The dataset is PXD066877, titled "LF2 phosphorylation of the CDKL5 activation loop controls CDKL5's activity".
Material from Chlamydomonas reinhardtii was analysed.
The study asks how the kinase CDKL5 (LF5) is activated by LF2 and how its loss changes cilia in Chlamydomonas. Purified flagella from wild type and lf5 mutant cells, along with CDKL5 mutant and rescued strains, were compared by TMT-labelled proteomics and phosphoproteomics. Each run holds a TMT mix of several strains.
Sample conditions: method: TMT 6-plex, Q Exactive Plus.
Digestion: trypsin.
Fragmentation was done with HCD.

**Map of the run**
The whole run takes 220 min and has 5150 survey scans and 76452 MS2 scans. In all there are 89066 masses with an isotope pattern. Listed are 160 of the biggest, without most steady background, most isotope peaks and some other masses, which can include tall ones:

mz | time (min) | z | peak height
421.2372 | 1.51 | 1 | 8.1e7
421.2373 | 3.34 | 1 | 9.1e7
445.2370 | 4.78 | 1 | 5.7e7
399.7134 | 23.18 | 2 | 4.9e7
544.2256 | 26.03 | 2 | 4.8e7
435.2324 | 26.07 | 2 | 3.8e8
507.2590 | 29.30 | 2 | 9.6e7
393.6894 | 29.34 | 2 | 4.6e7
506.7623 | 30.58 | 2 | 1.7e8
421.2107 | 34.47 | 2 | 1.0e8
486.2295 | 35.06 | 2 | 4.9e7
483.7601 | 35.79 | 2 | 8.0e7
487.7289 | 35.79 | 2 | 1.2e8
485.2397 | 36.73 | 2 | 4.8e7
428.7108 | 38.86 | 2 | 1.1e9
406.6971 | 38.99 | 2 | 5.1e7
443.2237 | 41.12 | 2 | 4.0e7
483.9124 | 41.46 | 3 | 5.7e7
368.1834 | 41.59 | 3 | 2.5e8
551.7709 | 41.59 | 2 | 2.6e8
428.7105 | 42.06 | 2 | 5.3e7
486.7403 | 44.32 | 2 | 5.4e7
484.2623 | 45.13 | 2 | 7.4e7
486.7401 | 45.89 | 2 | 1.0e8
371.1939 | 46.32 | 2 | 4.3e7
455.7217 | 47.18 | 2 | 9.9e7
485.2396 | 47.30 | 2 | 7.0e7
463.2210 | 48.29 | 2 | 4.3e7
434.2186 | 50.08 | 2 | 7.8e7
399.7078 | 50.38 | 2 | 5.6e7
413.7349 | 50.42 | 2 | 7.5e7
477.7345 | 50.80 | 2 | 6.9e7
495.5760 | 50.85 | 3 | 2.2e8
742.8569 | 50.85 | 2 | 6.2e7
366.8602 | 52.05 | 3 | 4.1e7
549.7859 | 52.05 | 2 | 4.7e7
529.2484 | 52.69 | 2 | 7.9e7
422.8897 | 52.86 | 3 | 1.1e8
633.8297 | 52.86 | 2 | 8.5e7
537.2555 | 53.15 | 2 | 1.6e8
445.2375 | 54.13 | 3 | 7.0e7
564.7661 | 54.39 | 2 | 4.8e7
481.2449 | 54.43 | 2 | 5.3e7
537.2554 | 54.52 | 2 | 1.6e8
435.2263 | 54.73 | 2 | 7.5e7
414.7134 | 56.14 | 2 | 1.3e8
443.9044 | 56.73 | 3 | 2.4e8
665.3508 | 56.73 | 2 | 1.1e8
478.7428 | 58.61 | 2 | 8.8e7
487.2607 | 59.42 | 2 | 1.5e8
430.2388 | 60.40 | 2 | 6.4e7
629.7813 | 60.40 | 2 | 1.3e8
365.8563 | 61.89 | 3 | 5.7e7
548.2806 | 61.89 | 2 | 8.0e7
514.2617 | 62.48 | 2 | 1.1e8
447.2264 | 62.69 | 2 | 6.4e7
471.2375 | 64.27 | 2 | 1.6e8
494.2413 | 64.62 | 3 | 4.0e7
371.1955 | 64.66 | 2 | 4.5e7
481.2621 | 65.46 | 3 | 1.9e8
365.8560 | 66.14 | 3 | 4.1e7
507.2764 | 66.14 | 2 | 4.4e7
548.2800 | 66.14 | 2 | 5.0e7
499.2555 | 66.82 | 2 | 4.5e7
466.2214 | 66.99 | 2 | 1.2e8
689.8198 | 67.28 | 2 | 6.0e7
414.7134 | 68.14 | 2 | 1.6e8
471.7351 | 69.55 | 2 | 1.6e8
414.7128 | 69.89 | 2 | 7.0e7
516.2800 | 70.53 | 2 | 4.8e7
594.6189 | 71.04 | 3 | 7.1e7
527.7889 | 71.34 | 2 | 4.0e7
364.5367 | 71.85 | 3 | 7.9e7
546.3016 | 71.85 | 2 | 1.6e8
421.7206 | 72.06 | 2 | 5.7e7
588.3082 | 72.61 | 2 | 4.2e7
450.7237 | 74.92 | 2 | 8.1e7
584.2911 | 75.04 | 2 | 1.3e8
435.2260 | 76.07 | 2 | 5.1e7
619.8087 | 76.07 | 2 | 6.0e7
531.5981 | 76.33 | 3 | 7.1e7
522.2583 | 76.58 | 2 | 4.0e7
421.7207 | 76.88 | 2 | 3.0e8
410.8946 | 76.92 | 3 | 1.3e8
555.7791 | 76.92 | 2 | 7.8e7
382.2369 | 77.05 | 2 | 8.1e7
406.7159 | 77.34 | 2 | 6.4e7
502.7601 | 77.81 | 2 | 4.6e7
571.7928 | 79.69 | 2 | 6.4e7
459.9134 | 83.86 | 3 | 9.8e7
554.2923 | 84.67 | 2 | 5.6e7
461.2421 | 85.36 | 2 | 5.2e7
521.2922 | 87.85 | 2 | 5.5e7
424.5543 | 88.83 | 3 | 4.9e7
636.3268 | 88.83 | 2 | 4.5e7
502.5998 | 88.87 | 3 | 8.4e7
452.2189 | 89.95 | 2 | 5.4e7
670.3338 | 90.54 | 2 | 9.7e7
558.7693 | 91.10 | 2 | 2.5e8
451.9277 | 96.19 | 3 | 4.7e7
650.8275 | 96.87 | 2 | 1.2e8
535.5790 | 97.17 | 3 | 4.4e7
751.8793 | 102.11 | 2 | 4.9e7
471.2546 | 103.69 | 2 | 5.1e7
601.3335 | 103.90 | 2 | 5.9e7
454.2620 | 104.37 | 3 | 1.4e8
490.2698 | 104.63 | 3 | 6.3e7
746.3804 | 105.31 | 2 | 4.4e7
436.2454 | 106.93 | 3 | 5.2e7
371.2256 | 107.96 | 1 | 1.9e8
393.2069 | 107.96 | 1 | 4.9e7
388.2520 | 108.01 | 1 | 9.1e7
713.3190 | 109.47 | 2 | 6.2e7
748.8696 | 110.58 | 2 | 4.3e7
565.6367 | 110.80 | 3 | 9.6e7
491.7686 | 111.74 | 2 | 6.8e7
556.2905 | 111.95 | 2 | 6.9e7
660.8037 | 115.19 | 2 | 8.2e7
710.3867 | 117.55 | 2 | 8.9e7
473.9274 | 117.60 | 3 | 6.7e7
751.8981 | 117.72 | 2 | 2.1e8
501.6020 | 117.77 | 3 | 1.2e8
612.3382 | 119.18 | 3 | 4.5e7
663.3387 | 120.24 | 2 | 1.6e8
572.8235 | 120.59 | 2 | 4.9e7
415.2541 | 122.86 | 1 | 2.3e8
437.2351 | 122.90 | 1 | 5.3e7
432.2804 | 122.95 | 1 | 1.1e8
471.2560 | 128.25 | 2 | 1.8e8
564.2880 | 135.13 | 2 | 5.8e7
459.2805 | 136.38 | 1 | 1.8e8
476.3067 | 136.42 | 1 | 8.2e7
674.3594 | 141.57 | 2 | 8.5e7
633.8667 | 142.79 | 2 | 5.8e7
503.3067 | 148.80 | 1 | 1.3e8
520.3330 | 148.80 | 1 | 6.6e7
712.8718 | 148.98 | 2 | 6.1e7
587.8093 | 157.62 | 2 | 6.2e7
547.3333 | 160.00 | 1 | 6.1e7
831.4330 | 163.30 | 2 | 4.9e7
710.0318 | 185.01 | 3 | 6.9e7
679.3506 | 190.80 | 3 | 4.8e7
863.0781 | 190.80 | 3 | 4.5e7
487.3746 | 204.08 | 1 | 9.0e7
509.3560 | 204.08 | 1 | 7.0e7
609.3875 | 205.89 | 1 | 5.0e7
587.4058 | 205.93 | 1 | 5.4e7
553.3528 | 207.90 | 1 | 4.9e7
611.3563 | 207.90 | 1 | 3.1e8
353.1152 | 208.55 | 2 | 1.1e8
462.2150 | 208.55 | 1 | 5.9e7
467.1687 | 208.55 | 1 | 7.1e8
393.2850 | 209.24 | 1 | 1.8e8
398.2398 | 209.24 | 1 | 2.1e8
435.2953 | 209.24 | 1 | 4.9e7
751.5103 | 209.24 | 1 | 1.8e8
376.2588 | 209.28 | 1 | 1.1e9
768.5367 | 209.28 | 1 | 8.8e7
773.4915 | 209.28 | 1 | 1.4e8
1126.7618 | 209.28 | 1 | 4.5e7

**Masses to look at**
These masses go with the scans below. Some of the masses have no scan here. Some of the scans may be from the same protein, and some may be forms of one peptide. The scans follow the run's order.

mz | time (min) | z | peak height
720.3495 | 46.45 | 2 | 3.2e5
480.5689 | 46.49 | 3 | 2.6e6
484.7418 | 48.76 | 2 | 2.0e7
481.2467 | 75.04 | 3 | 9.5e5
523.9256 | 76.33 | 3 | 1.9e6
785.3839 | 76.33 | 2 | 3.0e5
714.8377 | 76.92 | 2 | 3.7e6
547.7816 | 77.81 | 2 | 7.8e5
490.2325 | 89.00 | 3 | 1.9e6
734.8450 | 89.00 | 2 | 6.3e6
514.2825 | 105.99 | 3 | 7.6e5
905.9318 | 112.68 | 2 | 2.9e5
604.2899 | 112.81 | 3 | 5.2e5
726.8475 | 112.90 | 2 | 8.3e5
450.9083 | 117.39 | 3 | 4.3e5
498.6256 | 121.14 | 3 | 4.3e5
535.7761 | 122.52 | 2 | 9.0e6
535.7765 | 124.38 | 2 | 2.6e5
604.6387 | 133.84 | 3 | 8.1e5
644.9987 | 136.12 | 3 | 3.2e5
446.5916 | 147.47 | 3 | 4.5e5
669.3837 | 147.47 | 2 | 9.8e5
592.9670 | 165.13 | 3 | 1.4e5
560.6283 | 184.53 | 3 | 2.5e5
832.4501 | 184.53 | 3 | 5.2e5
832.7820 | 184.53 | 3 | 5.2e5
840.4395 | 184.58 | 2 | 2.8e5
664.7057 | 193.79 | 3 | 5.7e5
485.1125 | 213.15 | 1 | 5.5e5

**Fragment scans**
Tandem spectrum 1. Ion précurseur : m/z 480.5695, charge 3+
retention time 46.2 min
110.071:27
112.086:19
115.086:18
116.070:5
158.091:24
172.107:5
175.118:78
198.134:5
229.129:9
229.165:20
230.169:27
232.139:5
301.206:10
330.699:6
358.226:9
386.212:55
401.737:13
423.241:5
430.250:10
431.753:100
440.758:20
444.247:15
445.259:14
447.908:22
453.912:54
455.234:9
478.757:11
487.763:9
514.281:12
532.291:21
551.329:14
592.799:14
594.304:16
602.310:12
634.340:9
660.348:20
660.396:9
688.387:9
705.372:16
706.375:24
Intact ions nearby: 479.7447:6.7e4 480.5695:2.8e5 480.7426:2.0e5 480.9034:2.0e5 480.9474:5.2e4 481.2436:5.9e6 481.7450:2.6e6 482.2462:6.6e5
Assigned peaks: Imm-R-NH3 at 112.086; y1-NH3 at 158.091; y1 at 175.118; whole tag at 230.169; y2 at 232.139; b1 at 301.206; b2 at 358.226; y4 at 386.212; b8^2 at 444.247; b3 at 445.259; prec-H3PO4^3 at 447.908; y5-H3PO4 at 455.234; b9-H3PO4^2 at 478.757; b4-H2O at 514.281; b4 at 532.291; b6 at 660.348
Assignment: [TMT6plex]-AGSSAGARS[Phospho]PGGR
Estimated probability: 0.99
Protein: Uncharacterized protein (CHLRE_10g440550v5, A0A2K3DAH4)

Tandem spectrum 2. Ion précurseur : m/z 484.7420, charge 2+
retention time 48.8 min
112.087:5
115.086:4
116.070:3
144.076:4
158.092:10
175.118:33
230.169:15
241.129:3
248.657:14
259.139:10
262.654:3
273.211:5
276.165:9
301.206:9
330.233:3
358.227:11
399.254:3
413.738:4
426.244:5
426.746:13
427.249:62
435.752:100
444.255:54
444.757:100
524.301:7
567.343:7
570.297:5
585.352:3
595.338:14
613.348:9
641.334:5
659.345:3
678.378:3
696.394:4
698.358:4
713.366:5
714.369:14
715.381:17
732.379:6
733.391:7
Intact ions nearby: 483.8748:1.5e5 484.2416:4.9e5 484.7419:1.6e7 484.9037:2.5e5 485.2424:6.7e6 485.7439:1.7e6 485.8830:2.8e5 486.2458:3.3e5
Assigned peaks: Imm-R-NH3 at 112.087; y1-NH3 at 158.092; y1 at 175.118; whole tag at 230.169; y2-NH3 at 259.139; a1 at 273.211; y2 at 276.165; b1 at 301.206; a2 at 330.233; b2 at 358.227; y4-H2O at 426.244; b3-H3PO4 at 427.249; prec-H3PO4^2 at 435.752; y4 at 444.255; b4-H3PO4 at 524.301; y6-H3PO4 at 570.297; b5-H3PO4 at 595.338
Assignment: [TMT6plex]-AGS[Phospho]PATR
Estimated probability: 0.99
Protein: Uncharacterized protein (CHLRE_10g440550v5, A0A2K3DAH4)

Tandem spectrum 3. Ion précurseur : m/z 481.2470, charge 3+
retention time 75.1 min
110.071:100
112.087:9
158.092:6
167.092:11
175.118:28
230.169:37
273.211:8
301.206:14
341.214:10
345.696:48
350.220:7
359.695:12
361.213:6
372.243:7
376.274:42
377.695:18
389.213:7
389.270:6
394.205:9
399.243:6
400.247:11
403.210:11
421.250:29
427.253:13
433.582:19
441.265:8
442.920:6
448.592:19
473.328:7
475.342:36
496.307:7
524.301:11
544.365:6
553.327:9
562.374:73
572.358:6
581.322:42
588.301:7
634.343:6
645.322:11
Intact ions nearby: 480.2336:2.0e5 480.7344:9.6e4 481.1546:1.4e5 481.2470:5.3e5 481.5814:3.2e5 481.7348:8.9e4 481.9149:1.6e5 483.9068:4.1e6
Assigned peaks: Imm-H at 110.071; whole tag at 230.169; a1 at 273.211; b1 at 301.206; y4-H2O^2 at 341.214; y4^2 at 350.220; b2 at 372.243; y1 at 376.274; b3-H3PO4 at 441.265; y2 at 475.342; y3-H2O at 544.365; y3 at 562.374; b4-H3PO4 at 588.301; b5-H3PO4 at 645.322
Assignment: [TMT6plex]-AAS[Phospho]M[Oxidation]GHSVK[TMT6plex]
Estimated probability: 0.99
Protein: Uncharacterized protein (CHLRE_16g692100v5, A0A2K3CSI9)

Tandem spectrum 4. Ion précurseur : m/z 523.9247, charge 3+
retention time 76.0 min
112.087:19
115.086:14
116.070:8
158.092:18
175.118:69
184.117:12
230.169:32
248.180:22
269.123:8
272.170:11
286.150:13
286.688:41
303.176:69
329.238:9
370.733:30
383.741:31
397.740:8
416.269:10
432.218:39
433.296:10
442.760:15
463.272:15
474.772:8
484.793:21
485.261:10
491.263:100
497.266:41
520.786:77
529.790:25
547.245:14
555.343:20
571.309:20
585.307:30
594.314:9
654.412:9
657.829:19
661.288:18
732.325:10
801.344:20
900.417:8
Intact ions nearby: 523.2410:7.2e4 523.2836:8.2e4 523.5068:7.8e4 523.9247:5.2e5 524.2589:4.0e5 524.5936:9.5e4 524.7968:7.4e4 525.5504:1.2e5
Assigned peaks: Imm-R-NH3 at 112.087; y1-NH3 at 158.092; y1 at 175.118; whole tag at 230.169; y2-NH3 at 286.150; b3^2 at 286.688; y2 at 303.176; b1 at 329.238; b5-H3PO4^2 at 370.733; b2 at 416.269; y3 at 432.218; b7-H3PO4^2 at 463.272; prec-H3PO4^3 at 491.263; b8-H3PO4^2 at 520.786; y4 at 547.245; b3-NH3 at 555.343; b9-H3PO4^2 at 585.307; b4-NH3 at 654.412; y5 at 661.288; y6 at 732.325; y7-H3PO4 at 801.344; y8-H3PO4 at 900.417
Assignment: [TMT6plex]-VSRVS[Phospho]ANDEQR
Estimated probability: 0.99
Protein: Uncharacterized protein (CHLRE_10g440550v5, A0A2K3DAH4)

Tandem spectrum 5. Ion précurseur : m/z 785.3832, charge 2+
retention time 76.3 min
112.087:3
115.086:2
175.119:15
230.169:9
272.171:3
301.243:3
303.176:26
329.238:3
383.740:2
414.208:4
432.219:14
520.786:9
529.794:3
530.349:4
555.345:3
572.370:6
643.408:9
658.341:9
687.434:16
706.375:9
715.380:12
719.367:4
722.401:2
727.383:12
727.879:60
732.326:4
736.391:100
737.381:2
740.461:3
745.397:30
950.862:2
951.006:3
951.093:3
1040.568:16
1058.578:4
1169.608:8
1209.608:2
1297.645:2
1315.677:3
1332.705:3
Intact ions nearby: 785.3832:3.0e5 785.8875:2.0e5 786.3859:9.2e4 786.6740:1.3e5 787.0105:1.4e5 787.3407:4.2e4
The same neutral mass as scan 4, in a different charge state and at about the same time. Shared peaks include that scan's b1, y1, y2, y3 and y6.
Assigned peaks: Imm-R-NH3 at 112.087; y1 at 175.119; whole tag at 230.169; a1 at 301.243; y2 at 303.176; b1 at 329.238; y3-H2O at 414.208; y3 at 432.219; b8-H3PO4^2 at 520.786; b3-NH3 at 555.345; b3 at 572.370; y6 at 732.326; prec-H3PO4^2 at 736.391; b5-H3PO4 at 740.461; b8-H3PO4 at 1040.568; b9-H3PO4 at 1169.608
Assignment: [TMT6plex]-VSRVS[Phospho]ANDEQR
Estimated probability: 0.99
Protein: Uncharacterized protein (CHLRE_10g440550v5, A0A2K3DAH4)

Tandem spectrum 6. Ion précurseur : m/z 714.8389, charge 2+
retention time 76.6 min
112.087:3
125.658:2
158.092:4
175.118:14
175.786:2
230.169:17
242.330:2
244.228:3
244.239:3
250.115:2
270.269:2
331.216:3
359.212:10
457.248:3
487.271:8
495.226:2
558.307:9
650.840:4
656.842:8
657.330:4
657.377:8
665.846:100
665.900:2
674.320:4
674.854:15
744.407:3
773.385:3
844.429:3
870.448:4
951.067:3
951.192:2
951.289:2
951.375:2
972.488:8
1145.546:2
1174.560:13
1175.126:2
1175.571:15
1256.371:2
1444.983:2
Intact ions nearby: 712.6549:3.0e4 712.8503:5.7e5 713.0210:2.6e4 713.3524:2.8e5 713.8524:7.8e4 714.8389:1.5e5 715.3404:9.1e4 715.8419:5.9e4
Assigned peaks: Imm-R-NH3 at 112.087; y1-NH3 at 158.092; y1 at 175.118; whole tag at 230.169; a1 at 331.216; b1 at 359.212; b2 at 487.271; b3 at 558.307; b4 at 657.377; prec-H3PO4^2 at 665.846; y8-H3PO4 at 674.320; b5 at 744.407; y9-H3PO4 at 773.385; y10-H3PO4 at 844.429; b7-H3PO4 at 870.448; y11-H3PO4 at 972.488
Assignment: [TMT6plex]-EQAVSGS[Phospho]ASGAR
Estimated probability: 0.70
Lower-ranked matches: [TMT6plex]-EQAVSGSAS[Phospho]GAR (confidence 0.30)
Same sequence; the site is what is uncertain.
Protein: Uncharacterized protein (CHLRE_10g440550v5, A0A2K3DAH4)

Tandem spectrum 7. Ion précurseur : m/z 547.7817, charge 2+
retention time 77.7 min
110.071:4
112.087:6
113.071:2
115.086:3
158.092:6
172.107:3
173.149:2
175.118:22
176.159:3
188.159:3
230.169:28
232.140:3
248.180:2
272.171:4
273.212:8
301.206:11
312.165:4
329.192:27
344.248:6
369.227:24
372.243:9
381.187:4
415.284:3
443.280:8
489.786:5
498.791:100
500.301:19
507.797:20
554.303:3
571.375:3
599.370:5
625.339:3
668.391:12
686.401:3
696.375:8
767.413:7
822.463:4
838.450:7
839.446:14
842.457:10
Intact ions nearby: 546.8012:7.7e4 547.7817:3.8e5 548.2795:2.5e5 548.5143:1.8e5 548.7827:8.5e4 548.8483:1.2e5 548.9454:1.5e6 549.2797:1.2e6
Assigned peaks: Imm-R-NH3 at 112.087; y1-NH3 at 158.092; y1 at 175.118; whole tag at 230.169; y2 at 232.140; a1 at 273.212; b1 at 301.206; y3-NH3 at 312.165; y3 at 329.192; a2 at 344.248; b2 at 372.243; a3 at 415.284; b3 at 443.280; prec-H3PO4^2 at 498.791; b4 at 500.301; y6-H3PO4 at 554.303; a5 at 571.375; b5 at 599.370; y7-H3PO4 at 625.339; b6-H3PO4 at 668.391; y8-H3PO4 at 696.375; b8-H3PO4 at 822.463
Assignment: [TMT6plex]-AAAGVS[Phospho]PGR
Estimated probability: 0.99
Protein: Uncharacterized protein (CHLRE_01g041500v5, A0A2K3E7I9)

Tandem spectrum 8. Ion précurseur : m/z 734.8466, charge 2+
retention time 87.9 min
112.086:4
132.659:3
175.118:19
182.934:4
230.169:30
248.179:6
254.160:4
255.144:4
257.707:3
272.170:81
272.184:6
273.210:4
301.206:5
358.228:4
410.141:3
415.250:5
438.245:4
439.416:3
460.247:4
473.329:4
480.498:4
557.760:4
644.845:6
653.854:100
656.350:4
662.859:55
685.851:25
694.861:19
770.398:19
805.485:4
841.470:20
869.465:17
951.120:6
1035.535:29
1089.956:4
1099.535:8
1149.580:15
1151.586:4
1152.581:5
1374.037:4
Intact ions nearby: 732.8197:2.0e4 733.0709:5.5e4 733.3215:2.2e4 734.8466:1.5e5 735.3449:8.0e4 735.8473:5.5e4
Assigned peaks: Imm-R-NH3 at 112.086; y1 at 175.118; whole tag at 230.169; y2-H2O at 254.160; y2-NH3 at 255.144; y2 at 272.170; a1 at 273.210; b1 at 301.206; b2 at 358.228; b3 at 415.250; b6 at 656.350; prec-H3PO4^2 at 685.851; b7 at 770.398; a8 at 841.470; b8 at 869.465; b10-H3PO4 at 1099.535
Assignment: [TMT6plex]-AGGPGSNVM[Oxidation]T[Phospho]PR
Estimated probability: 0.99
Protein: Uncharacterized protein (CHLRE_10g440550v5, A0A2K3DAH4)

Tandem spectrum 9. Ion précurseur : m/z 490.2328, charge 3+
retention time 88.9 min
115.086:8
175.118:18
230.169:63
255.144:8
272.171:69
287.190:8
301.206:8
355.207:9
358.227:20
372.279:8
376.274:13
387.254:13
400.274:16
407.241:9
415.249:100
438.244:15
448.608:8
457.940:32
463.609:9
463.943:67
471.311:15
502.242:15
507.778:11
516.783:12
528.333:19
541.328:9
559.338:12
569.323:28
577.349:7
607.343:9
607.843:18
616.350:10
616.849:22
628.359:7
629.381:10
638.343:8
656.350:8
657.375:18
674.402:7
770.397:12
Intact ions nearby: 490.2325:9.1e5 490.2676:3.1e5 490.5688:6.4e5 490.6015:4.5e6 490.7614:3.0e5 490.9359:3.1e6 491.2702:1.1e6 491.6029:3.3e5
The same neutral mass as scan 8, in a different charge state. Recurring here: that scan's b1, b2, b3, b6, b7, y1 and y2.
Assigned peaks: y1 at 175.118; whole tag at 230.169; y2-NH3 at 255.144; y2 at 272.171; b1 at 301.206; y3-H3PO4 at 355.207; b2 at 358.227; a3 at 387.254; b3 at 415.249; y4-H3PO4 at 502.242; a5 at 541.328; b5 at 569.323; a6 at 628.359; b6-H2O at 638.343; b6 at 656.350; b7 at 770.397
Assignment: [TMT6plex]-AGGPGSNVM[Oxidation]T[Phospho]PR
Estimated probability: 0.99
Protein: Uncharacterized protein (CHLRE_10g440550v5, A0A2K3DAH4)

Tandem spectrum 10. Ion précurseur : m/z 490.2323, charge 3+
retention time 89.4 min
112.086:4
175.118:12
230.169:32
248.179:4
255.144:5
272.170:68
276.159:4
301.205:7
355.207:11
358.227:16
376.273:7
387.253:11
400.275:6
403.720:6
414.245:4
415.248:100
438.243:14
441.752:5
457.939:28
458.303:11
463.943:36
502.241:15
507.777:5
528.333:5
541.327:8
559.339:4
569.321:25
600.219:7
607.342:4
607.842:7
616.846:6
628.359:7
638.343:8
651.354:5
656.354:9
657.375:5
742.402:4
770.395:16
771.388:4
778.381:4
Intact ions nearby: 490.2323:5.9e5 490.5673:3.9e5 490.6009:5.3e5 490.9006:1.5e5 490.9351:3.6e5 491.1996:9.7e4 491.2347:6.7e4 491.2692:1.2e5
Same precursor as scan 9. Shared peaks include that scan's b1, b2, b3, b5, b6, b7, y1 and y2.
Assigned peaks: Imm-R-NH3 at 112.086; y1 at 175.118; whole tag at 230.169; y2-NH3 at 255.144; y2 at 272.170; b1 at 301.205; y3-H3PO4 at 355.207; b2 at 358.227; a3 at 387.253; b3 at 415.248; y4-H3PO4 at 502.241; a5 at 541.327; b5 at 569.321; y4 at 600.219; a6 at 628.359; b6-H2O at 638.343; b6 at 656.354; a7 at 742.402; b7 at 770.395
Assignment: [TMT6plex]-AGGPGSNVM[Oxidation]T[Phospho]PR
Estimated probability: 0.99
Protein: Uncharacterized protein (CHLRE_10g440550v5, A0A2K3DAH4)

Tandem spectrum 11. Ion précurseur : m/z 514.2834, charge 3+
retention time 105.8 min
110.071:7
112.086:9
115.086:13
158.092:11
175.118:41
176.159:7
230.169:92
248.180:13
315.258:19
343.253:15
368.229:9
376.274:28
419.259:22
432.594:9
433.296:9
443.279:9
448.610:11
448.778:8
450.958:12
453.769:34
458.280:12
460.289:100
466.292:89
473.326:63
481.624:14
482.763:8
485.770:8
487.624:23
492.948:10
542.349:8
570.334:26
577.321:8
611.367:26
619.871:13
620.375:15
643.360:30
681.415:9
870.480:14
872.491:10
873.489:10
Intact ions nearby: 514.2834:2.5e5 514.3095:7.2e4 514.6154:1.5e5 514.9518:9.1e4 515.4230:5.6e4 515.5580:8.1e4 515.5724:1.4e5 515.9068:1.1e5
Assigned peaks: Imm-R-NH3 at 112.086; whole tag at 230.169; a1 at 315.258; b1 at 343.253; y1 at 376.274; y2 at 473.326; prec-H3PO4^3 at 481.624; y6^2 at 482.763; b7-H3PO4^2 at 485.770; prec-CH4SO^3 at 492.948; y3-H3PO4 at 542.349; b3 at 577.321; b5-CH4SO at 681.415
Assignment: [TMT6plex]-LM[Oxidation]SPARS[Phospho]PK[TMT6plex]
Estimated probability: 0.99
Protein: Uncharacterized protein (CHLRE_10g440550v5, A0A2K3DAH4)

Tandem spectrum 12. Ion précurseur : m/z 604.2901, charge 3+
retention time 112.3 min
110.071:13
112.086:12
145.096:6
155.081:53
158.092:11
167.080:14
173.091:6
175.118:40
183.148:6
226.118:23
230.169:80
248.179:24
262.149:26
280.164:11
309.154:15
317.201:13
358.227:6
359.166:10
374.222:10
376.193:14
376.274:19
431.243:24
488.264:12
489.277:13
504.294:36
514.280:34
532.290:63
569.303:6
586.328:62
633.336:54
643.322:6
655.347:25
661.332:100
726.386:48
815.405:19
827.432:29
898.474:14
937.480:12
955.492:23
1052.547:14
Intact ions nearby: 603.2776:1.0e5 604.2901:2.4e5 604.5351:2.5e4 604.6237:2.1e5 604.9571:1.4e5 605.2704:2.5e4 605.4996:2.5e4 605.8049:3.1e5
Assigned peaks: Imm-R-NH3 at 112.086; int(AT-CO) at 145.096; int(PG) at 155.081; y1-NH3 at 158.092; int(AT) at 173.091; y1 at 175.118; int(PGA) at 226.118; whole tag at 230.169; y2 at 262.149; b1 at 317.201; y3-NH3 at 359.166; b2 at 374.222; y3 at 376.193; b3 at 431.243; y4 at 489.277; a4 at 504.294; b4-H2O at 514.280; b4 at 532.290; y5-NH3 at 569.303; y5 at 586.328; a5 at 633.336; b5-H2O at 643.322; y6-H3PO4 at 655.347; b5 at 661.332; y7-H3PO4 at 726.386; b7 at 815.405; y8-H3PO4 at 827.432; y9-H3PO4 at 898.474; y10-H3PO4 at 955.492; y11-H3PO4 at 1052.547
Assignment: [TMT6plex]-SGGTEPGATAS[Phospho]PLNSR
Estimated probability: 0.99
Protein: Uncharacterized protein (CHLRE_10g440550v5, A0A2K3DAH4)

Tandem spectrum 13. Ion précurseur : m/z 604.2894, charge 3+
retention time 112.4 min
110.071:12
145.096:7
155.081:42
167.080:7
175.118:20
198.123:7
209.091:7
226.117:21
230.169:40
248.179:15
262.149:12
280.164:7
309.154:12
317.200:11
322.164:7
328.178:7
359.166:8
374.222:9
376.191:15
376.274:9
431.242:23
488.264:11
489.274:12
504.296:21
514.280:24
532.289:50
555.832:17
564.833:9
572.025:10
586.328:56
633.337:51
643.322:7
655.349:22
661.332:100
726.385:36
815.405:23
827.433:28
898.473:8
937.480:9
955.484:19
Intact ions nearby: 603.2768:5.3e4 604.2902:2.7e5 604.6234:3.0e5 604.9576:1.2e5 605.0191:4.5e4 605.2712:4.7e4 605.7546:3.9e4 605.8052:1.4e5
The same precursor as scan 12 and at about the same time. Recurring here: that scan's b4, b5, b7, y1, y2, y3, y4 and y5.
Assigned peaks: int(PG) at 155.081; y1 at 175.118; int(PGA) at 226.117; whole tag at 230.169; y2 at 262.149; b1 at 317.200; y6-H3PO4^2 at 328.178; y3-NH3 at 359.166; b2 at 374.222; y3 at 376.191; b3 at 431.242; y4 at 489.274; a4 at 504.296; b4-H2O at 514.280; b4 at 532.289; y5 at 586.328; a5 at 633.337; b5-H2O at 643.322; y6-H3PO4 at 655.349; b5 at 661.332; y7-H3PO4 at 726.385; b7 at 815.405; y8-H3PO4 at 827.433; y9-H3PO4 at 898.473; y10-H3PO4 at 955.484
Assignment: [TMT6plex]-SGGTEPGATAS[Phospho]PLNSR
Estimated probability: 0.99
Protein: Uncharacterized protein (CHLRE_10g440550v5, A0A2K3DAH4)

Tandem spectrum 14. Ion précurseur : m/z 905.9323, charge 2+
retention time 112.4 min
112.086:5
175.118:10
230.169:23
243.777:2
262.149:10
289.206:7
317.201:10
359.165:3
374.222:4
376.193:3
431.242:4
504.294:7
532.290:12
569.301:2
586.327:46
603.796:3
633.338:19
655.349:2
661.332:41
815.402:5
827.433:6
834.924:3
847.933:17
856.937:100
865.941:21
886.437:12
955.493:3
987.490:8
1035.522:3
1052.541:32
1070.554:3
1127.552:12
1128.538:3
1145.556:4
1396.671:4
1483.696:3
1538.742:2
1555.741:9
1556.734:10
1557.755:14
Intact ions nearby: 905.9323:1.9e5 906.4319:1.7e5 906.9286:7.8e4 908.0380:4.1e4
Same neutral mass as scan 12, at another charge and at about the same time. Recurring here: scan 12's b3, b4, b5, b7, y1, y2, y3 and y5.
Assigned peaks: Imm-R-NH3 at 112.086; y1 at 175.118; whole tag at 230.169; y2 at 262.149; a1 at 289.206; b1 at 317.201; y3-NH3 at 359.165; b2 at 374.222; y3 at 376.193; b3 at 431.242; a4 at 504.294; b4 at 532.290; y5-NH3 at 569.301; y5 at 586.327; a5 at 633.338; y6-H3PO4 at 655.349; b5 at 661.332; b7 at 815.402; y8-H3PO4 at 827.433; prec-H3PO4^2 at 856.937; b8 at 886.437; y10-H3PO4 at 955.493; b9 at 987.490; y11-H3PO4 at 1052.541; b11-H3PO4 at 1127.552; y15-H3PO4 at 1396.671
Assignment: [TMT6plex]-SGGTEPGATAS[Phospho]PLNSR
Estimated probability: 0.99
Protein: Uncharacterized protein (CHLRE_10g440550v5, A0A2K3DAH4)

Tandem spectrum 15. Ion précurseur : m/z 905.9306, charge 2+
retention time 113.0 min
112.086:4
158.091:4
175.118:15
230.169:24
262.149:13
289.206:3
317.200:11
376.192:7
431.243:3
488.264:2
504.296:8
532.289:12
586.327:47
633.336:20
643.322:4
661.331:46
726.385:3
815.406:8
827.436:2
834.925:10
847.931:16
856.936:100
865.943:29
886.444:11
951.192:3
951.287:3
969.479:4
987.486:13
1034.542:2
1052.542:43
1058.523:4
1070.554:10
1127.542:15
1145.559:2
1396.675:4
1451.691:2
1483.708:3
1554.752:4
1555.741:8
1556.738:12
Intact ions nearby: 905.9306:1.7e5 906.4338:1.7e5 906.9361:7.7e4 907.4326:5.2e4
Same neutral mass as scan 13, at another charge. Recurring here: scan 13's b3, b4, b5, b7, y1, y2, y3 and y5.
Assigned peaks: Imm-R-NH3 at 112.086; y1-NH3 at 158.091; y1 at 175.118; whole tag at 230.169; y2 at 262.149; a1 at 289.206; b1 at 317.200; y3 at 376.192; b3 at 431.243; a4 at 504.296; b4 at 532.289; y5 at 586.327; a5 at 633.336; b5-H2O at 643.322; b5 at 661.331; y7-H3PO4 at 726.385; b7 at 815.406; y8-H3PO4 at 827.436; prec-H3PO4^2 at 856.936; b8 at 886.444; b9-H2O at 969.479; b9 at 987.486; y11-H3PO4 at 1052.542; b10 at 1058.523; b11-H3PO4 at 1127.542; y15-H3PO4 at 1396.675
Assignment: [TMT6plex]-SGGTEPGATAS[Phospho]PLNSR
Estimated probability: 0.99
Protein: Uncharacterized protein (CHLRE_10g440550v5, A0A2K3DAH4)

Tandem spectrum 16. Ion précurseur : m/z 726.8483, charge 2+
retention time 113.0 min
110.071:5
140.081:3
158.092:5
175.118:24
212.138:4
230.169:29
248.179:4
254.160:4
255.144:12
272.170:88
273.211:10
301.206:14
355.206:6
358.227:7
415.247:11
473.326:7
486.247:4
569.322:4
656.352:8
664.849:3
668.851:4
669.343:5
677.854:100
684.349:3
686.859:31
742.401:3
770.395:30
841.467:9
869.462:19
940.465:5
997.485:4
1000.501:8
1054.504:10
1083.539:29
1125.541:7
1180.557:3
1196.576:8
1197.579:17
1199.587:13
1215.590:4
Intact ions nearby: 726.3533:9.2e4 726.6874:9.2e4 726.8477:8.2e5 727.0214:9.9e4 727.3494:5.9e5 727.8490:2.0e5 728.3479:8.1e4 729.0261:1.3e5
Relative to scan 10, this peptide measures about 15.99 Da lighter. Shared peaks include scan 10's b1, b2, b3, b5, b6, b7, y1 and y2.
Assigned peaks: y1-NH3 at 158.092; y1 at 175.118; whole tag at 230.169; y2-H2O at 254.160; y2-NH3 at 255.144; y2 at 272.170; a1 at 273.211; b1 at 301.206; y3-H3PO4 at 355.206; b2 at 358.227; b3 at 415.247; y4-H3PO4 at 486.247; b5 at 569.322; b6 at 656.352; prec-H3PO4^2 at 677.854; a7 at 742.401; b7 at 770.395; a8 at 841.467; b8 at 869.462; y9-H3PO4 at 940.465; y10-H3PO4 at 997.485; b9 at 1000.501; y11-H3PO4 at 1054.504; b10-H3PO4 at 1083.539
Assignment: [TMT6plex]-AGGPGSNVMT[Phospho]PR
Estimated probability: 0.99
Protein: Uncharacterized protein (CHLRE_10g440550v5, A0A2K3DAH4)

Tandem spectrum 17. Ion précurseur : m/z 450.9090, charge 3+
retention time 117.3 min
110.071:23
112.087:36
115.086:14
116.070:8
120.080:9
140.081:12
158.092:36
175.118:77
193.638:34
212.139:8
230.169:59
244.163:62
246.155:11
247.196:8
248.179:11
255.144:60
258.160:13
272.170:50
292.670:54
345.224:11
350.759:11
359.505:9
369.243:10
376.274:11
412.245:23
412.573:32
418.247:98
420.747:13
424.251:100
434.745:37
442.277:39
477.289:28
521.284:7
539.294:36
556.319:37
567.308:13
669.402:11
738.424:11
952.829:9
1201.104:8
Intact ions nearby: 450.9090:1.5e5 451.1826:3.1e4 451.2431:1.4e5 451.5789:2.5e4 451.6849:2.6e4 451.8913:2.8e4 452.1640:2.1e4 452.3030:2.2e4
Assigned peaks: Imm-R-NH3 at 112.087; y1-NH3 at 158.092; y1 at 175.118; b1^2 at 193.638; whole tag at 230.169; y2-NH3 at 255.144; b2^2 at 258.160; y2 at 272.170; b3-H3PO4^2 at 292.670; prec-H3PO4^3 at 418.247; b6-H3PO4^2 at 434.745; y4 at 442.277; y5-NH3 at 539.294; y5 at 556.319; y6 at 669.402; y7-H3PO4 at 738.424
Assignment: [TMT6plex]-RES[Phospho]LNGLPR
Estimated probability: 0.99
Protein: Uncharacterized protein (CHLRE_16g692100v5, A0A2K3CSI9)

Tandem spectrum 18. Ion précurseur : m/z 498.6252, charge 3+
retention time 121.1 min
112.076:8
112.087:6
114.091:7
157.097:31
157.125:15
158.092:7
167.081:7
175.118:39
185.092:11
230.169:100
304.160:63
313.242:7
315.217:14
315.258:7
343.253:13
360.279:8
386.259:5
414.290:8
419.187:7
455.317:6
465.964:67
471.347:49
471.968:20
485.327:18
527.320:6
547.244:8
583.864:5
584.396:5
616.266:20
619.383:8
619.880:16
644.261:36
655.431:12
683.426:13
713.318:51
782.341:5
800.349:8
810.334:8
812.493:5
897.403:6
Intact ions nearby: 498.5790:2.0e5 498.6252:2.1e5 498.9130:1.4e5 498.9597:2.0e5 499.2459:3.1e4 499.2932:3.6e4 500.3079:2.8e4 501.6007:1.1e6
Assigned peaks: Imm-R-NH3 at 112.087; y1-NH3 at 158.092; y1 at 175.118; whole tag at 230.169; y3^2 at 315.217; a1 at 315.258; b1 at 343.253; b2 at 414.290; prec-H3PO4^3 at 465.964; b3 at 485.327; y9-H3PO4^2 at 527.320; b4 at 584.396; y6-H3PO4 at 812.493
Assignment: [TMT6plex]-LAAVGGS[Phospho]PK[TMT6plex]R
Estimated probability: 0.99
Protein: Uncharacterized protein (CHLRE_10g440550v5, A0A2K3DAH4)

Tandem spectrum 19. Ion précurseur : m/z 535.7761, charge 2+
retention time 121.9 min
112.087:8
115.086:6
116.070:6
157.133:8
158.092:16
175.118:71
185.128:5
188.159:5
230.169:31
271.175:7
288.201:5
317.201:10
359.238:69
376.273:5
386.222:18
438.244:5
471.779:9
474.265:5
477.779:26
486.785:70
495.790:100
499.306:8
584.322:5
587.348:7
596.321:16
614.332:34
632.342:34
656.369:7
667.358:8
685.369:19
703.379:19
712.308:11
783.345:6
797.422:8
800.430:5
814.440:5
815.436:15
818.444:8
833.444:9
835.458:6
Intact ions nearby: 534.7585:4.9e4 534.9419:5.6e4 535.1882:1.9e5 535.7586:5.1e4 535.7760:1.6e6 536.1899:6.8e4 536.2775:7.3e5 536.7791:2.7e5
Assigned peaks: Imm-R-NH3 at 112.087; int(AI-CO) at 157.133; y1-NH3 at 158.092; y1 at 175.118; int(AI) at 185.128; whole tag at 230.169; y2-NH3 at 271.175; y2 at 288.201; b1 at 317.201; y3 at 359.238; b2-H3PO4 at 386.222; y4 at 474.265; prec-H3PO4^2 at 486.785; b3-H3PO4 at 499.306; y5 at 587.348; b4-H3PO4 at 614.332; y6-H3PO4 at 656.369; b5-H3PO4 at 685.369; b4 at 712.308; b5 at 783.345
Assignment: [TMT6plex]-SS[Phospho]IDAIR
Estimated probability: 0.99
Protein: Uncharacterized protein (CHLRE_12g561500v5, A8JHN0)

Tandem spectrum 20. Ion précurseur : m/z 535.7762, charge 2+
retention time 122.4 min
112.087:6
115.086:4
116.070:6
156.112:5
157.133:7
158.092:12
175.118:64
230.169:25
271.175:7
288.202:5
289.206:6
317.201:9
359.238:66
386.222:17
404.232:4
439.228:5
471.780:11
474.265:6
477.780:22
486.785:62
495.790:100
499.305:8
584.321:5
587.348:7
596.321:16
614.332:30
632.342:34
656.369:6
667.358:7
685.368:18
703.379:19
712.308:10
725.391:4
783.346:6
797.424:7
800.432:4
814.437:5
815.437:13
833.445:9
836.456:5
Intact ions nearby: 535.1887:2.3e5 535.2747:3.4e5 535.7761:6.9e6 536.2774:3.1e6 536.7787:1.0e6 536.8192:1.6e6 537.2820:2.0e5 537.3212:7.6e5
Same precursor as scan 19. Recurring here: scan 19's b1, b4, b5, y1, y2, y3, y4 and y5.
Assigned peaks: Imm-R-NH3 at 112.087; y1-NH3 at 158.092; y1 at 175.118; whole tag at 230.169; y2-NH3 at 271.175; y2 at 288.202; a1 at 289.206; b1 at 317.201; y3 at 359.238; b2-H3PO4 at 386.222; y4 at 474.265; prec-H3PO4^2 at 486.785; b3-H3PO4 at 499.305; y5 at 587.348; b4-H3PO4 at 614.332; y6-H3PO4 at 656.369; b5-H3PO4 at 685.368; b4 at 712.308; b5 at 783.346
Assignment: [TMT6plex]-SS[Phospho]IDAIR
Estimated probability: 0.99
Protein: Uncharacterized protein (CHLRE_12g561500v5, A8JHN0)

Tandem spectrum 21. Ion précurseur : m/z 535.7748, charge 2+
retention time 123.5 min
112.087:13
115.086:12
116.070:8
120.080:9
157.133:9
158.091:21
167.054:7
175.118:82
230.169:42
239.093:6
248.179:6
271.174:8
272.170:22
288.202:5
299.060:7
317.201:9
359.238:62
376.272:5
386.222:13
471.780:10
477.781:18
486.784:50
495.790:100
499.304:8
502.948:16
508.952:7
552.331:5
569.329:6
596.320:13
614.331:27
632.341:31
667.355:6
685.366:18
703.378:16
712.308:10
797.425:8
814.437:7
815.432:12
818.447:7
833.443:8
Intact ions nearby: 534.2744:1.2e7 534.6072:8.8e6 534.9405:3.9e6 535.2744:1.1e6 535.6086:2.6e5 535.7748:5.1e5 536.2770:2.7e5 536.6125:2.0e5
The same precursor as scan 19, but 2 min later. Shared peaks include that scan's b1, b4, y1, y2 and y3.
Assigned peaks: Imm-R-NH3 at 112.087; y1-NH3 at 158.091; y1 at 175.118; whole tag at 230.169; y2-NH3 at 271.174; y2 at 288.202; b1 at 317.201; y3 at 359.238; b2-H3PO4 at 386.222; prec-H3PO4^2 at 486.784; b3-H3PO4 at 499.304; b4-H3PO4 at 614.331; b5-H3PO4 at 685.366; b4 at 712.308
Assignment: [TMT6plex]-SS[Phospho]IDAIR
Estimated probability: 0.95
Protein: Uncharacterized protein (CHLRE_12g561500v5, A8JHN0)

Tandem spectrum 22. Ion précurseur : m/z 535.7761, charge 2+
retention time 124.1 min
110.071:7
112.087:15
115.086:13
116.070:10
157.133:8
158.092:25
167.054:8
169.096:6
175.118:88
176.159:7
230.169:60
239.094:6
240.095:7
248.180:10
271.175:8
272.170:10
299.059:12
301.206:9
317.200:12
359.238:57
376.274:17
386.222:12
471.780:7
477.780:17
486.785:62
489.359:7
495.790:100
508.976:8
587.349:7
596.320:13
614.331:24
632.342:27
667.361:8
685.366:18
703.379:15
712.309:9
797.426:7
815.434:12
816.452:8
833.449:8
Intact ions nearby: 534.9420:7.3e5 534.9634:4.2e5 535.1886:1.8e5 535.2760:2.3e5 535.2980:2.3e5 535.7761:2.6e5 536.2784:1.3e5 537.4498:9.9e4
The same precursor as scan 19, but 2 min later. Shared peaks include that scan's b1, b4, y1, y3 and y5.
Assigned peaks: Imm-R-NH3 at 112.087; y1-NH3 at 158.092; y1 at 175.118; whole tag at 230.169; y2-NH3 at 271.175; b1 at 317.200; y3 at 359.238; b2-H3PO4 at 386.222; prec-H3PO4^2 at 486.785; y5 at 587.349; b4-H3PO4 at 614.331; b5-H3PO4 at 685.366; b4 at 712.309
Assignment: [TMT6plex]-SS[Phospho]IDAIR
Estimated probability: 0.95
Protein: Uncharacterized protein (CHLRE_12g561500v5, A8JHN0)

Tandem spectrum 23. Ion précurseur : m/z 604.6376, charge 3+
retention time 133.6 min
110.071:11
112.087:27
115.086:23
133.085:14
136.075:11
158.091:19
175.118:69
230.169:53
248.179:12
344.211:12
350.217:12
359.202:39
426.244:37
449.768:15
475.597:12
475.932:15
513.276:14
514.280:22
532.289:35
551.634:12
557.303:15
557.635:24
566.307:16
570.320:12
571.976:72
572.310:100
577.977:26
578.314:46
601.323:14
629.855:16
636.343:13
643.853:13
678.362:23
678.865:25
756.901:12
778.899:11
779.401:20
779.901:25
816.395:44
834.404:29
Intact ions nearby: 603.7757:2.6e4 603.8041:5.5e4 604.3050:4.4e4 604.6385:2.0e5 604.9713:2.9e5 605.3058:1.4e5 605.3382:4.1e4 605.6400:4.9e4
Assigned peaks: Imm-R-NH3 at 112.087; y1-NH3 at 158.091; y1 at 175.118; whole tag at 230.169; b1 at 344.211; y3 at 359.202; b6^2 at 449.768; b3-H2O at 514.280; b3 at 532.289; b9^2 at 570.320; prec-H3PO4^3 at 571.976; prec-H3PO4^3 M+1 at 572.310; b10^2 at 643.853; b11-H3PO4^2 at 678.362; b11-H3PO4^2 M+1 at 678.865; y8-H3PO4 at 816.395
Assignment: [TMT6plex]-NTSPLRPSGFS[Phospho]PSR
Estimated probability: 0.99
Protein: Uncharacterized protein (CHLRE_10g440550v5, A0A2K3DAH4)

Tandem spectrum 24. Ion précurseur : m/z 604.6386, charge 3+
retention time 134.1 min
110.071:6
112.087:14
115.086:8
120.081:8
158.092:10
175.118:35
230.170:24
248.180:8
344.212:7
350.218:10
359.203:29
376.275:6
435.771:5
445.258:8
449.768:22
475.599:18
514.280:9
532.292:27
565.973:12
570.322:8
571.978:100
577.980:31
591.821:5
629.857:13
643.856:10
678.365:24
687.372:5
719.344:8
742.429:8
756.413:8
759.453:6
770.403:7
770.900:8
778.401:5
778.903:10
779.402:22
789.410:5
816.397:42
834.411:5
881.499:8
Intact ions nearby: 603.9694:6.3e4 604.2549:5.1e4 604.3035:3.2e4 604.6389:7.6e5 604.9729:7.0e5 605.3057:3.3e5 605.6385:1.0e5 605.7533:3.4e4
The same precursor as scan 23. Shared peaks include that scan's b1, b3, b6^2, b9^2, b10^2, y1 and y3.
Assigned peaks: Imm-R-NH3 at 112.087; Imm-F at 120.081; y1-NH3 at 158.092; y1 at 175.118; whole tag at 230.170; b1 at 344.212; y3 at 359.203; b2 at 445.258; b6^2 at 449.768; b3-H2O at 514.280; b3 at 532.292; b9^2 at 570.322; prec-H3PO4^3 at 571.978; y11-H3PO4^2 at 591.821; b10^2 at 643.856; b11-H3PO4^2 at 678.365; y7-H3PO4 at 719.344; b5 at 742.429; b13-H3PO4^2 at 770.403; b13-H3PO4^2 M+1 at 770.900; y8-H3PO4 at 816.397; b6-NH3 at 881.499
Assignment: [TMT6plex]-NTSPLRPSGFS[Phospho]PSR
Estimated probability: 0.98
Protein: Uncharacterized protein (CHLRE_10g440550v5, A0A2K3DAH4)

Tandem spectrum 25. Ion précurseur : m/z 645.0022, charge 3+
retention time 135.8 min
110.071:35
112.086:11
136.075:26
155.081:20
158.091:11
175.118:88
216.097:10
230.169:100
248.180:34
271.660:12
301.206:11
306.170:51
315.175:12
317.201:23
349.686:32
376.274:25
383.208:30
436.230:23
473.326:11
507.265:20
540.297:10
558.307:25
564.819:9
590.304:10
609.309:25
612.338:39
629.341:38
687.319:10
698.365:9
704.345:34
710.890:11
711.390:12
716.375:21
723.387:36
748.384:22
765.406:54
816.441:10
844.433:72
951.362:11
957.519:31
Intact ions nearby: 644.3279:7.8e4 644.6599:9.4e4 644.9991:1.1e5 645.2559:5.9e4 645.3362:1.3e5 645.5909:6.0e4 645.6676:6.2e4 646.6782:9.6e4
Assigned peaks: Imm-R-NH3 at 112.086; int(PG) at 155.081; y1-NH3 at 158.091; y1 at 175.118; int(SQ) at 216.097; whole tag at 230.169; y4^2 at 271.660; y5-H3PO4^2 at 306.170; b1 at 317.201; y7-H3PO4^2 at 383.208; b4-H2O at 540.297; b4 at 558.307; y10^2 at 609.309; prec-H3PO4^3 at 612.338; b5 at 629.341; b6-H2O at 698.365; b6 at 716.375; y7-H3PO4 at 765.406; a7 at 816.441; b7 at 844.433; b8 at 957.519
Assignment: [TMT6plex]-SPGSASQLLPGS[Phospho]PNRR
Estimated probability: 0.99
Protein: Uncharacterized protein (CHLRE_10g440550v5, A0A2K3DAH4)

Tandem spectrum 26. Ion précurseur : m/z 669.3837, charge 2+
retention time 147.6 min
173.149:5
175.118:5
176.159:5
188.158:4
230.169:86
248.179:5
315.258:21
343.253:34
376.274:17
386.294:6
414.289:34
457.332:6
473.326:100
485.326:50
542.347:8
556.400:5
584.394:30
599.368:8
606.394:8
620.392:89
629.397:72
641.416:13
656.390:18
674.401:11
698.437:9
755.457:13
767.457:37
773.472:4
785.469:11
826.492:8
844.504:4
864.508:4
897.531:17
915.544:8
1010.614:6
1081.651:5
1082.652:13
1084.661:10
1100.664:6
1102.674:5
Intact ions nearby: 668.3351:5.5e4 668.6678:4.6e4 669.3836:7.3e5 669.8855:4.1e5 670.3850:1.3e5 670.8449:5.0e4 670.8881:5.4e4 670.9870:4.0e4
Against scan 18, the neutral mass is about 156.10 Da lighter. The peaks in common include that scan's b1, b2, b3 and b4.
Assigned peaks: whole tag at 230.169; a1 at 315.258; b1 at 343.253; y1 at 376.274; a2 at 386.294; b2 at 414.289; a3 at 457.332; y2 at 473.326; b3 at 485.326; y3-H3PO4 at 542.347; a4 at 556.400; b4 at 584.394; y4-H3PO4 at 599.368; prec-H3PO4^2 at 620.392; b5 at 641.416; y5-H3PO4 at 656.390; b6 at 698.437; y6-H3PO4 at 755.457; b7-H3PO4 at 767.457; y7-H3PO4 at 826.492; b8-H3PO4 at 864.508; y8-H3PO4 at 897.531
Assignment: [TMT6plex]-LAAVGGS[Phospho]PK[TMT6plex]
Estimated probability: 0.99
Protein: Uncharacterized protein (CHLRE_10g440550v5, A0A2K3DAH4)

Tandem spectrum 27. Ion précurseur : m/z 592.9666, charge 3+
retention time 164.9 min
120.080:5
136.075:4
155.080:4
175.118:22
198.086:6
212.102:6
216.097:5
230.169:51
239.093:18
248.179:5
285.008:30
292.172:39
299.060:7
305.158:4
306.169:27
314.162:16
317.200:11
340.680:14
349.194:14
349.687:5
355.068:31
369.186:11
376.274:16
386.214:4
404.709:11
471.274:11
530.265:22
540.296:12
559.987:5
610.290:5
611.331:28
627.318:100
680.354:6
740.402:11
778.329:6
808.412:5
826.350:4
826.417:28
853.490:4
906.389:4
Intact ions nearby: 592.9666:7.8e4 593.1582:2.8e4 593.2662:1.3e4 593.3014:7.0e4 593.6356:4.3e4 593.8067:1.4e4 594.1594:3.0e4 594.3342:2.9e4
Assigned peaks: int(PG) at 155.080; y1 at 175.118; int(SQ-H2O) at 198.086; int(PN) at 212.102; int(SQ) at 216.097; whole tag at 230.169; y6-H2O^2 at 305.158; y6^2 at 314.162; b1 at 317.200; y3-NH3 at 369.186; y3 at 386.214; b3 at 471.274; y5 at 530.265; b4-H3PO4 at 540.296; y6-NH3 at 610.290; b5-H3PO4 at 611.331; y6 at 627.318; y7 at 740.402; b6-H2O at 778.329; b7-H3PO4 at 826.417; y8 at 853.490; b7-H2O at 906.389
Assignment: [TMT6plex]-SPGS[Phospho]ASQLLPGSPNR
Estimated probability: 0.99
Protein: Uncharacterized protein (CHLRE_10g440550v5, A0A2K3DAH4)

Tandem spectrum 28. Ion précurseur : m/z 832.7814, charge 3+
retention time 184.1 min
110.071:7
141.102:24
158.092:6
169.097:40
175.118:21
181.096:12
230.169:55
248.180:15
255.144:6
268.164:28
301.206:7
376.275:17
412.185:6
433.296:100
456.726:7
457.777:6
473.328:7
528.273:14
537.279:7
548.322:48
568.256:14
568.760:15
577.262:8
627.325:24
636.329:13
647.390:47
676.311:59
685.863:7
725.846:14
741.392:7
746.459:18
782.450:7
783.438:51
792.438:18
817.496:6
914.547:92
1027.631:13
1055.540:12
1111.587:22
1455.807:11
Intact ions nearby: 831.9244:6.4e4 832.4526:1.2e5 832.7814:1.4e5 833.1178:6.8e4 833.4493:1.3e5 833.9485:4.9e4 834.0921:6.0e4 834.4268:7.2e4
Assigned peaks: int(PA-CO) at 141.102; int(PA) at 169.097; whole tag at 230.169; int(PAV) at 268.164; y1 at 376.275; y2 at 433.296; y7^2 at 457.777; b10-H3PO4^2 at 537.279; y3 at 548.322; b10-H2O^2 at 577.262; b12-H3PO4^2 at 636.329; y4 at 647.390; b12-H2O^2 at 676.311; b13-H3PO4^2 at 685.863; b13-H2O^2 at 725.846; y5 at 746.459; y6 at 817.496; y7 at 914.547; y8 at 1027.631; y20^2 at 1055.540
Assignment: [TMT6plex]-RGSSSGVGSS[Phospho]PTVLPAVVDGK[TMT6plex] at M+1
Estimated probability: 0.65
Lower-ranked matches: [TMT6plex]-RGSSSGVGS[Phospho]SPTVLPAVVDGK[TMT6plex] at M+1 (confidence 0.15); [TMT6plex]-RGSSS[Phospho]GVGSSPTVLPAVVDGK[TMT6plex] at M+1 (confidence 0.05); [TMT6plex]-RGSS[Phospho]SGVGSSPTVLPAVVDGK[TMT6plex] at M+1 (confidence 0.05)
Same sequence; the site is what is uncertain.
Protein: Uncharacterized protein (CHLRE_16g692100v5, A0A2K3CSI9)

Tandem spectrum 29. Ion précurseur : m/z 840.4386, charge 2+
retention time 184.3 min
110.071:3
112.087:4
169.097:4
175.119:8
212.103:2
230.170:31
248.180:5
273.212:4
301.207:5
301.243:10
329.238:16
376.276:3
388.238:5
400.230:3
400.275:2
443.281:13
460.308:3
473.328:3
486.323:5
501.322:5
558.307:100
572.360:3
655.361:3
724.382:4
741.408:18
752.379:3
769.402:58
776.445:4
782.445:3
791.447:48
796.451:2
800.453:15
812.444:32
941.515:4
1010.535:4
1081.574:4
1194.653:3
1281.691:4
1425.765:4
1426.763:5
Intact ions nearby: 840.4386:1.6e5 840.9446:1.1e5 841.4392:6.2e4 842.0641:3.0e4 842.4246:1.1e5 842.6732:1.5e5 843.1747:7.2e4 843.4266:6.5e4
Assigned peaks: Imm-R-NH3 at 112.087; y1 at 175.119; whole tag at 230.170; a1 at 273.212; b1 at 301.207; b2 at 388.238; y4 at 400.230; a3 at 473.328; b3 at 501.322; b4 at 572.360; prec-H3PO4^2 at 791.447; b8-H3PO4 at 812.444; y11 at 941.515; y12-H3PO4 at 1010.535; y13-H3PO4 at 1081.574; y14-H3PO4 at 1194.653; y15-H3PO4 at 1281.691
Assignment: [TMT6plex]-ASLAS[Phospho]GGGLGLSPAGR
Estimated probability: 0.99
Protein: Uncharacterized protein (CHLRE_10g440550v5, A0A2K3DAH4)

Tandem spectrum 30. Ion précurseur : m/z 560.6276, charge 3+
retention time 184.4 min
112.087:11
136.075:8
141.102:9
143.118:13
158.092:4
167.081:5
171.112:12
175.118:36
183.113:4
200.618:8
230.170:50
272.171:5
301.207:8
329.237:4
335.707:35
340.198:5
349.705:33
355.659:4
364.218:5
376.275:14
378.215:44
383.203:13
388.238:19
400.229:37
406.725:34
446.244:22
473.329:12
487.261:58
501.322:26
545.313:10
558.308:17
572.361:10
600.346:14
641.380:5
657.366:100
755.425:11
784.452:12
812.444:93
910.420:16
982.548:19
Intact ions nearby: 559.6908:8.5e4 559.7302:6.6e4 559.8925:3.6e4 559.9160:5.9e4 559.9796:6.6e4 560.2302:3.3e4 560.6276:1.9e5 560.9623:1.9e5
Same neutral mass as scan 29, in a different charge state and at about the same time. The peaks in common include scan 29's b1, b2, b3, b4, y1 and y4.
Assigned peaks: Imm-R-NH3 at 112.087; int(GL-CO) at 143.118; y1-NH3 at 158.092; int(GL) at 171.112; y1 at 175.118; y4^2 at 200.618; whole tag at 230.170; b1 at 301.207; y4-NH3 at 383.203; b2 at 388.238; y4 at 400.229; a3 at 473.329; y5 at 487.261; b3 at 501.322; b4 at 572.361; y6 at 600.346; b5-H3PO4 at 641.380; y7 at 657.366; b7-H3PO4 at 755.425; b8-H3PO4 at 812.444; b8 at 910.420; b10-H3PO4 at 982.548
Assignment: [TMT6plex]-ASLAS[Phospho]GGGLGLSPAGR
Estimated probability: 0.99
Protein: Uncharacterized protein (CHLRE_10g440550v5, A0A2K3DAH4)

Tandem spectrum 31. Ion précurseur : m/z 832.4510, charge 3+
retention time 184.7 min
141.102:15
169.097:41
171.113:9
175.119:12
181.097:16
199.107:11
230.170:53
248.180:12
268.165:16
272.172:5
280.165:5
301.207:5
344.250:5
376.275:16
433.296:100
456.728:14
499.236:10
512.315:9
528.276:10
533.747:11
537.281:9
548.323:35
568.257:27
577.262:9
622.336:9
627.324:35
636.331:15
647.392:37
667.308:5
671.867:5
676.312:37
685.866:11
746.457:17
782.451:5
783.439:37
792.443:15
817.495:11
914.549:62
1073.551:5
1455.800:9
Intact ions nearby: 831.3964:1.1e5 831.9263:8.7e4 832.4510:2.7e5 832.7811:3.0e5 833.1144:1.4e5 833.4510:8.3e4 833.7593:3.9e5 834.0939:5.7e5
Assigned peaks: int(PA-CO) at 141.102; int(PA) at 169.097; int(AV) at 171.113; int(PT-H2O) at 181.097; int(PT) at 199.107; whole tag at 230.170; int(PAV) at 268.165; y1 at 376.275; y2 at 433.296; b8^2 at 499.236; b3-H2O at 512.315; b9-H2O^2 at 533.747; b10-H3PO4^2 at 537.281; y3 at 548.323; b10-H2O^2 at 577.262; b12-H3PO4^2 at 636.331; y4 at 647.392; b12-H2O^2 at 676.312; b13-H3PO4^2 at 685.866; y5 at 746.457; y6 at 817.495; y7 at 914.549; b10-H3PO4 at 1073.551
Assignment: [TMT6plex]-RGSSS[Phospho]GVGSSPTVLPAVVDGK[TMT6plex]
Estimated probability: 0.30
Lower-ranked matches: [TMT6plex]-RGS[Phospho]SSGVGSSPTVLPAVVDGK[TMT6plex] (confidence 0.20); [TMT6plex]-RGSSSGVGSS[Phospho]PTVLPAVVDGK[TMT6plex] (confidence 0.20); [TMT6plex]-RGSS[Phospho]SGVGSSPTVLPAVVDGK[TMT6plex] (confidence 0.20)
Same sequence; the site is what is uncertain.
Protein: Uncharacterized protein (CHLRE_16g692100v5, A0A2K3CSI9)

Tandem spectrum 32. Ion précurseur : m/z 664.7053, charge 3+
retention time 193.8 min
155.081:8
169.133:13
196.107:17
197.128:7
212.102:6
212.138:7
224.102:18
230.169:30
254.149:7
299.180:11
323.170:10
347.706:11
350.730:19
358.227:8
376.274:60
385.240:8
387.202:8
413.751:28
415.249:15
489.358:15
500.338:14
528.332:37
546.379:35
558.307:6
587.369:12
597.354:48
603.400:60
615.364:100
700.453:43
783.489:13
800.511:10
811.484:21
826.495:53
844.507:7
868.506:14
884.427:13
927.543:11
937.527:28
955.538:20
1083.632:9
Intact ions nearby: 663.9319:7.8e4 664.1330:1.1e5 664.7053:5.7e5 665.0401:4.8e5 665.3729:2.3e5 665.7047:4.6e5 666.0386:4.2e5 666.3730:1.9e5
Assigned peaks: int(PG) at 155.081; int(PV-CO) at 169.133; int(PV) at 197.128; int(PGG) at 212.102; whole tag at 230.169; int(PVG) at 254.149; y5^2 at 350.730; b2 at 358.227; y1 at 376.274; y6-H3PO4^2 at 385.240; y7-H3PO4^2 at 413.751; b3 at 415.249; y2 at 489.358; a4 at 500.338; b4 at 528.332; y3 at 546.379; a5 at 587.369; b5-H2O at 597.354; y4 at 603.400; b5 at 615.364; y5 at 700.453; a7 at 783.489; b7 at 811.484; y7-H3PO4 at 826.495; b8 at 868.506; a9 at 927.543; b9-H2O at 937.527; b9 at 955.538; y10-H3PO4 at 1083.632
Assignment: [TMT6plex]-GAGLSPVGSIGS[Phospho]PGGLK[TMT6plex]
Estimated probability: 0.99
Protein: Uncharacterized protein (CHLRE_12g561500v5, A8JHN0)

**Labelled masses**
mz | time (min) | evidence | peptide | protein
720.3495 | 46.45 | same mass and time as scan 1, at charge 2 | [TMT6plex]-AGSSAGARS[Phospho]PGGR | Uncharacterized protein (A0A2K3DAH4)
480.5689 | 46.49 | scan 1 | [TMT6plex]-AGSSAGARS[Phospho]PGGR | Uncharacterized protein (A0A2K3DAH4)
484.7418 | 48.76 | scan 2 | [TMT6plex]-AGS[Phospho]PATR | Uncharacterized protein (A0A2K3DAH4)
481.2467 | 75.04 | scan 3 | [TMT6plex]-AAS[Phospho]M[Oxidation]GHSVK[TMT6plex] | Uncharacterized protein (A0A2K3CSI9)
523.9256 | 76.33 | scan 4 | [TMT6plex]-VSRVS[Phospho]ANDEQR | Uncharacterized protein (A0A2K3DAH4)
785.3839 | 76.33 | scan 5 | [TMT6plex]-VSRVS[Phospho]ANDEQR | Uncharacterized protein (A0A2K3DAH4)
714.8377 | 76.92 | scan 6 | [TMT6plex]-EQAVSGS[Phospho]ASGAR (site uncertain) | Uncharacterized protein (A0A2K3DAH4)
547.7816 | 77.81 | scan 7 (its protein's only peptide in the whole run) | [TMT6plex]-AAAGVS[Phospho]PGR | Uncharacterized protein (A0A2K3E7I9) (rests on one peptide)
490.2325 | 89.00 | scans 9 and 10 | [TMT6plex]-AGGPGSNVM[Oxidation]T[Phospho]PR | Uncharacterized protein (A0A2K3DAH4)
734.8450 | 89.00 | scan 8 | [TMT6plex]-AGGPGSNVM[Oxidation]T[Phospho]PR | Uncharacterized protein (A0A2K3DAH4)
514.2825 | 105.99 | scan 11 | [TMT6plex]-LM[Oxidation]SPARS[Phospho]PK[TMT6plex] | Uncharacterized protein (A0A2K3DAH4)
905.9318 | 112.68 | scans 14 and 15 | [TMT6plex]-SGGTEPGATAS[Phospho]PLNSR | Uncharacterized protein (A0A2K3DAH4)
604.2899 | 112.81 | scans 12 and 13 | [TMT6plex]-SGGTEPGATAS[Phospho]PLNSR | Uncharacterized protein (A0A2K3DAH4)
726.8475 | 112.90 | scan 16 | [TMT6plex]-AGGPGSNVMT[Phospho]PR | Uncharacterized protein (A0A2K3DAH4)
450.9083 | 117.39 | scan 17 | [TMT6plex]-RES[Phospho]LNGLPR | Uncharacterized protein (A0A2K3CSI9)
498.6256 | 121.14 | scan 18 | [TMT6plex]-LAAVGGS[Phospho]PK[TMT6plex]R | Uncharacterized protein (A0A2K3DAH4)
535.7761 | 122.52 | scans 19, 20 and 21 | [TMT6plex]-SS[Phospho]IDAIR | Uncharacterized protein (A8JHN0)
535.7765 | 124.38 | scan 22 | [TMT6plex]-SS[Phospho]IDAIR | Uncharacterized protein (A8JHN0)
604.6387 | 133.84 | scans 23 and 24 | [TMT6plex]-NTSPLRPSGFS[Phospho]PSR | Uncharacterized protein (A0A2K3DAH4)
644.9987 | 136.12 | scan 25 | [TMT6plex]-SPGSASQLLPGS[Phospho]PNRR | Uncharacterized protein (A0A2K3DAH4)
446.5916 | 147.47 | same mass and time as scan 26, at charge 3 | [TMT6plex]-LAAVGGS[Phospho]PK[TMT6plex] | Uncharacterized protein (A0A2K3DAH4)
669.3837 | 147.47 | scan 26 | [TMT6plex]-LAAVGGS[Phospho]PK[TMT6plex] | Uncharacterized protein (A0A2K3DAH4)
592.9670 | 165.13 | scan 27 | [TMT6plex]-SPGS[Phospho]ASQLLPGSPNR | Uncharacterized protein (A0A2K3DAH4)
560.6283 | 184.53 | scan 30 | [TMT6plex]-ASLAS[Phospho]GGGLGLSPAGR | Uncharacterized protein (A0A2K3DAH4)
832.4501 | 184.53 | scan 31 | [TMT6plex]-RGSSS[Phospho]GVGSSPTVLPAVVDGK[TMT6plex] (site uncertain) | Uncharacterized protein (A0A2K3CSI9)
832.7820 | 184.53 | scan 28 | [TMT6plex]-RGSSSGVGSS[Phospho]PTVLPAVVDGK[TMT6plex] at M+1 (site uncertain) | Uncharacterized protein (A0A2K3CSI9)
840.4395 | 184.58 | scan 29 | [TMT6plex]-ASLAS[Phospho]GGGLGLSPAGR | Uncharacterized protein (A0A2K3DAH4)
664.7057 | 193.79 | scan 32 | [TMT6plex]-GAGLSPVGSIGS[Phospho]PGGLK[TMT6plex] | Uncharacterized protein (A8JHN0)
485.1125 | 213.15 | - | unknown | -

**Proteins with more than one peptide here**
- Scans 1, 2, 4, 5, 6, 8, 9, 10, 11, 12, 13, 14, 15, 16, 18, 23, 24, 25, 26, 27, 29 and 30: 13 peptides of Uncharacterized protein (CHLRE_10g440550v5, A0A2K3DAH4). These scans cover residues 269-284, 312-327, 358-370, 874-882, 1036-1047, 1430-1439, 1600-1615, 2207-2218, 2317-2323, 2519-2532 and 2794-2804 of its 3892 residues.
- Scans 3, 17, 28 and 31: 3 peptides of Uncharacterized protein (CHLRE_16g692100v5, A0A2K3CSI9). These scans cover residues 591-608 and 835-855 of its 871 residues.
- Scans 19, 20, 21, 22 and 32: 2 peptides of Uncharacterized protein (CHLRE_12g561500v5, A8JHN0). These scans cover residues 24-30 and 42-58 of its 311 residues.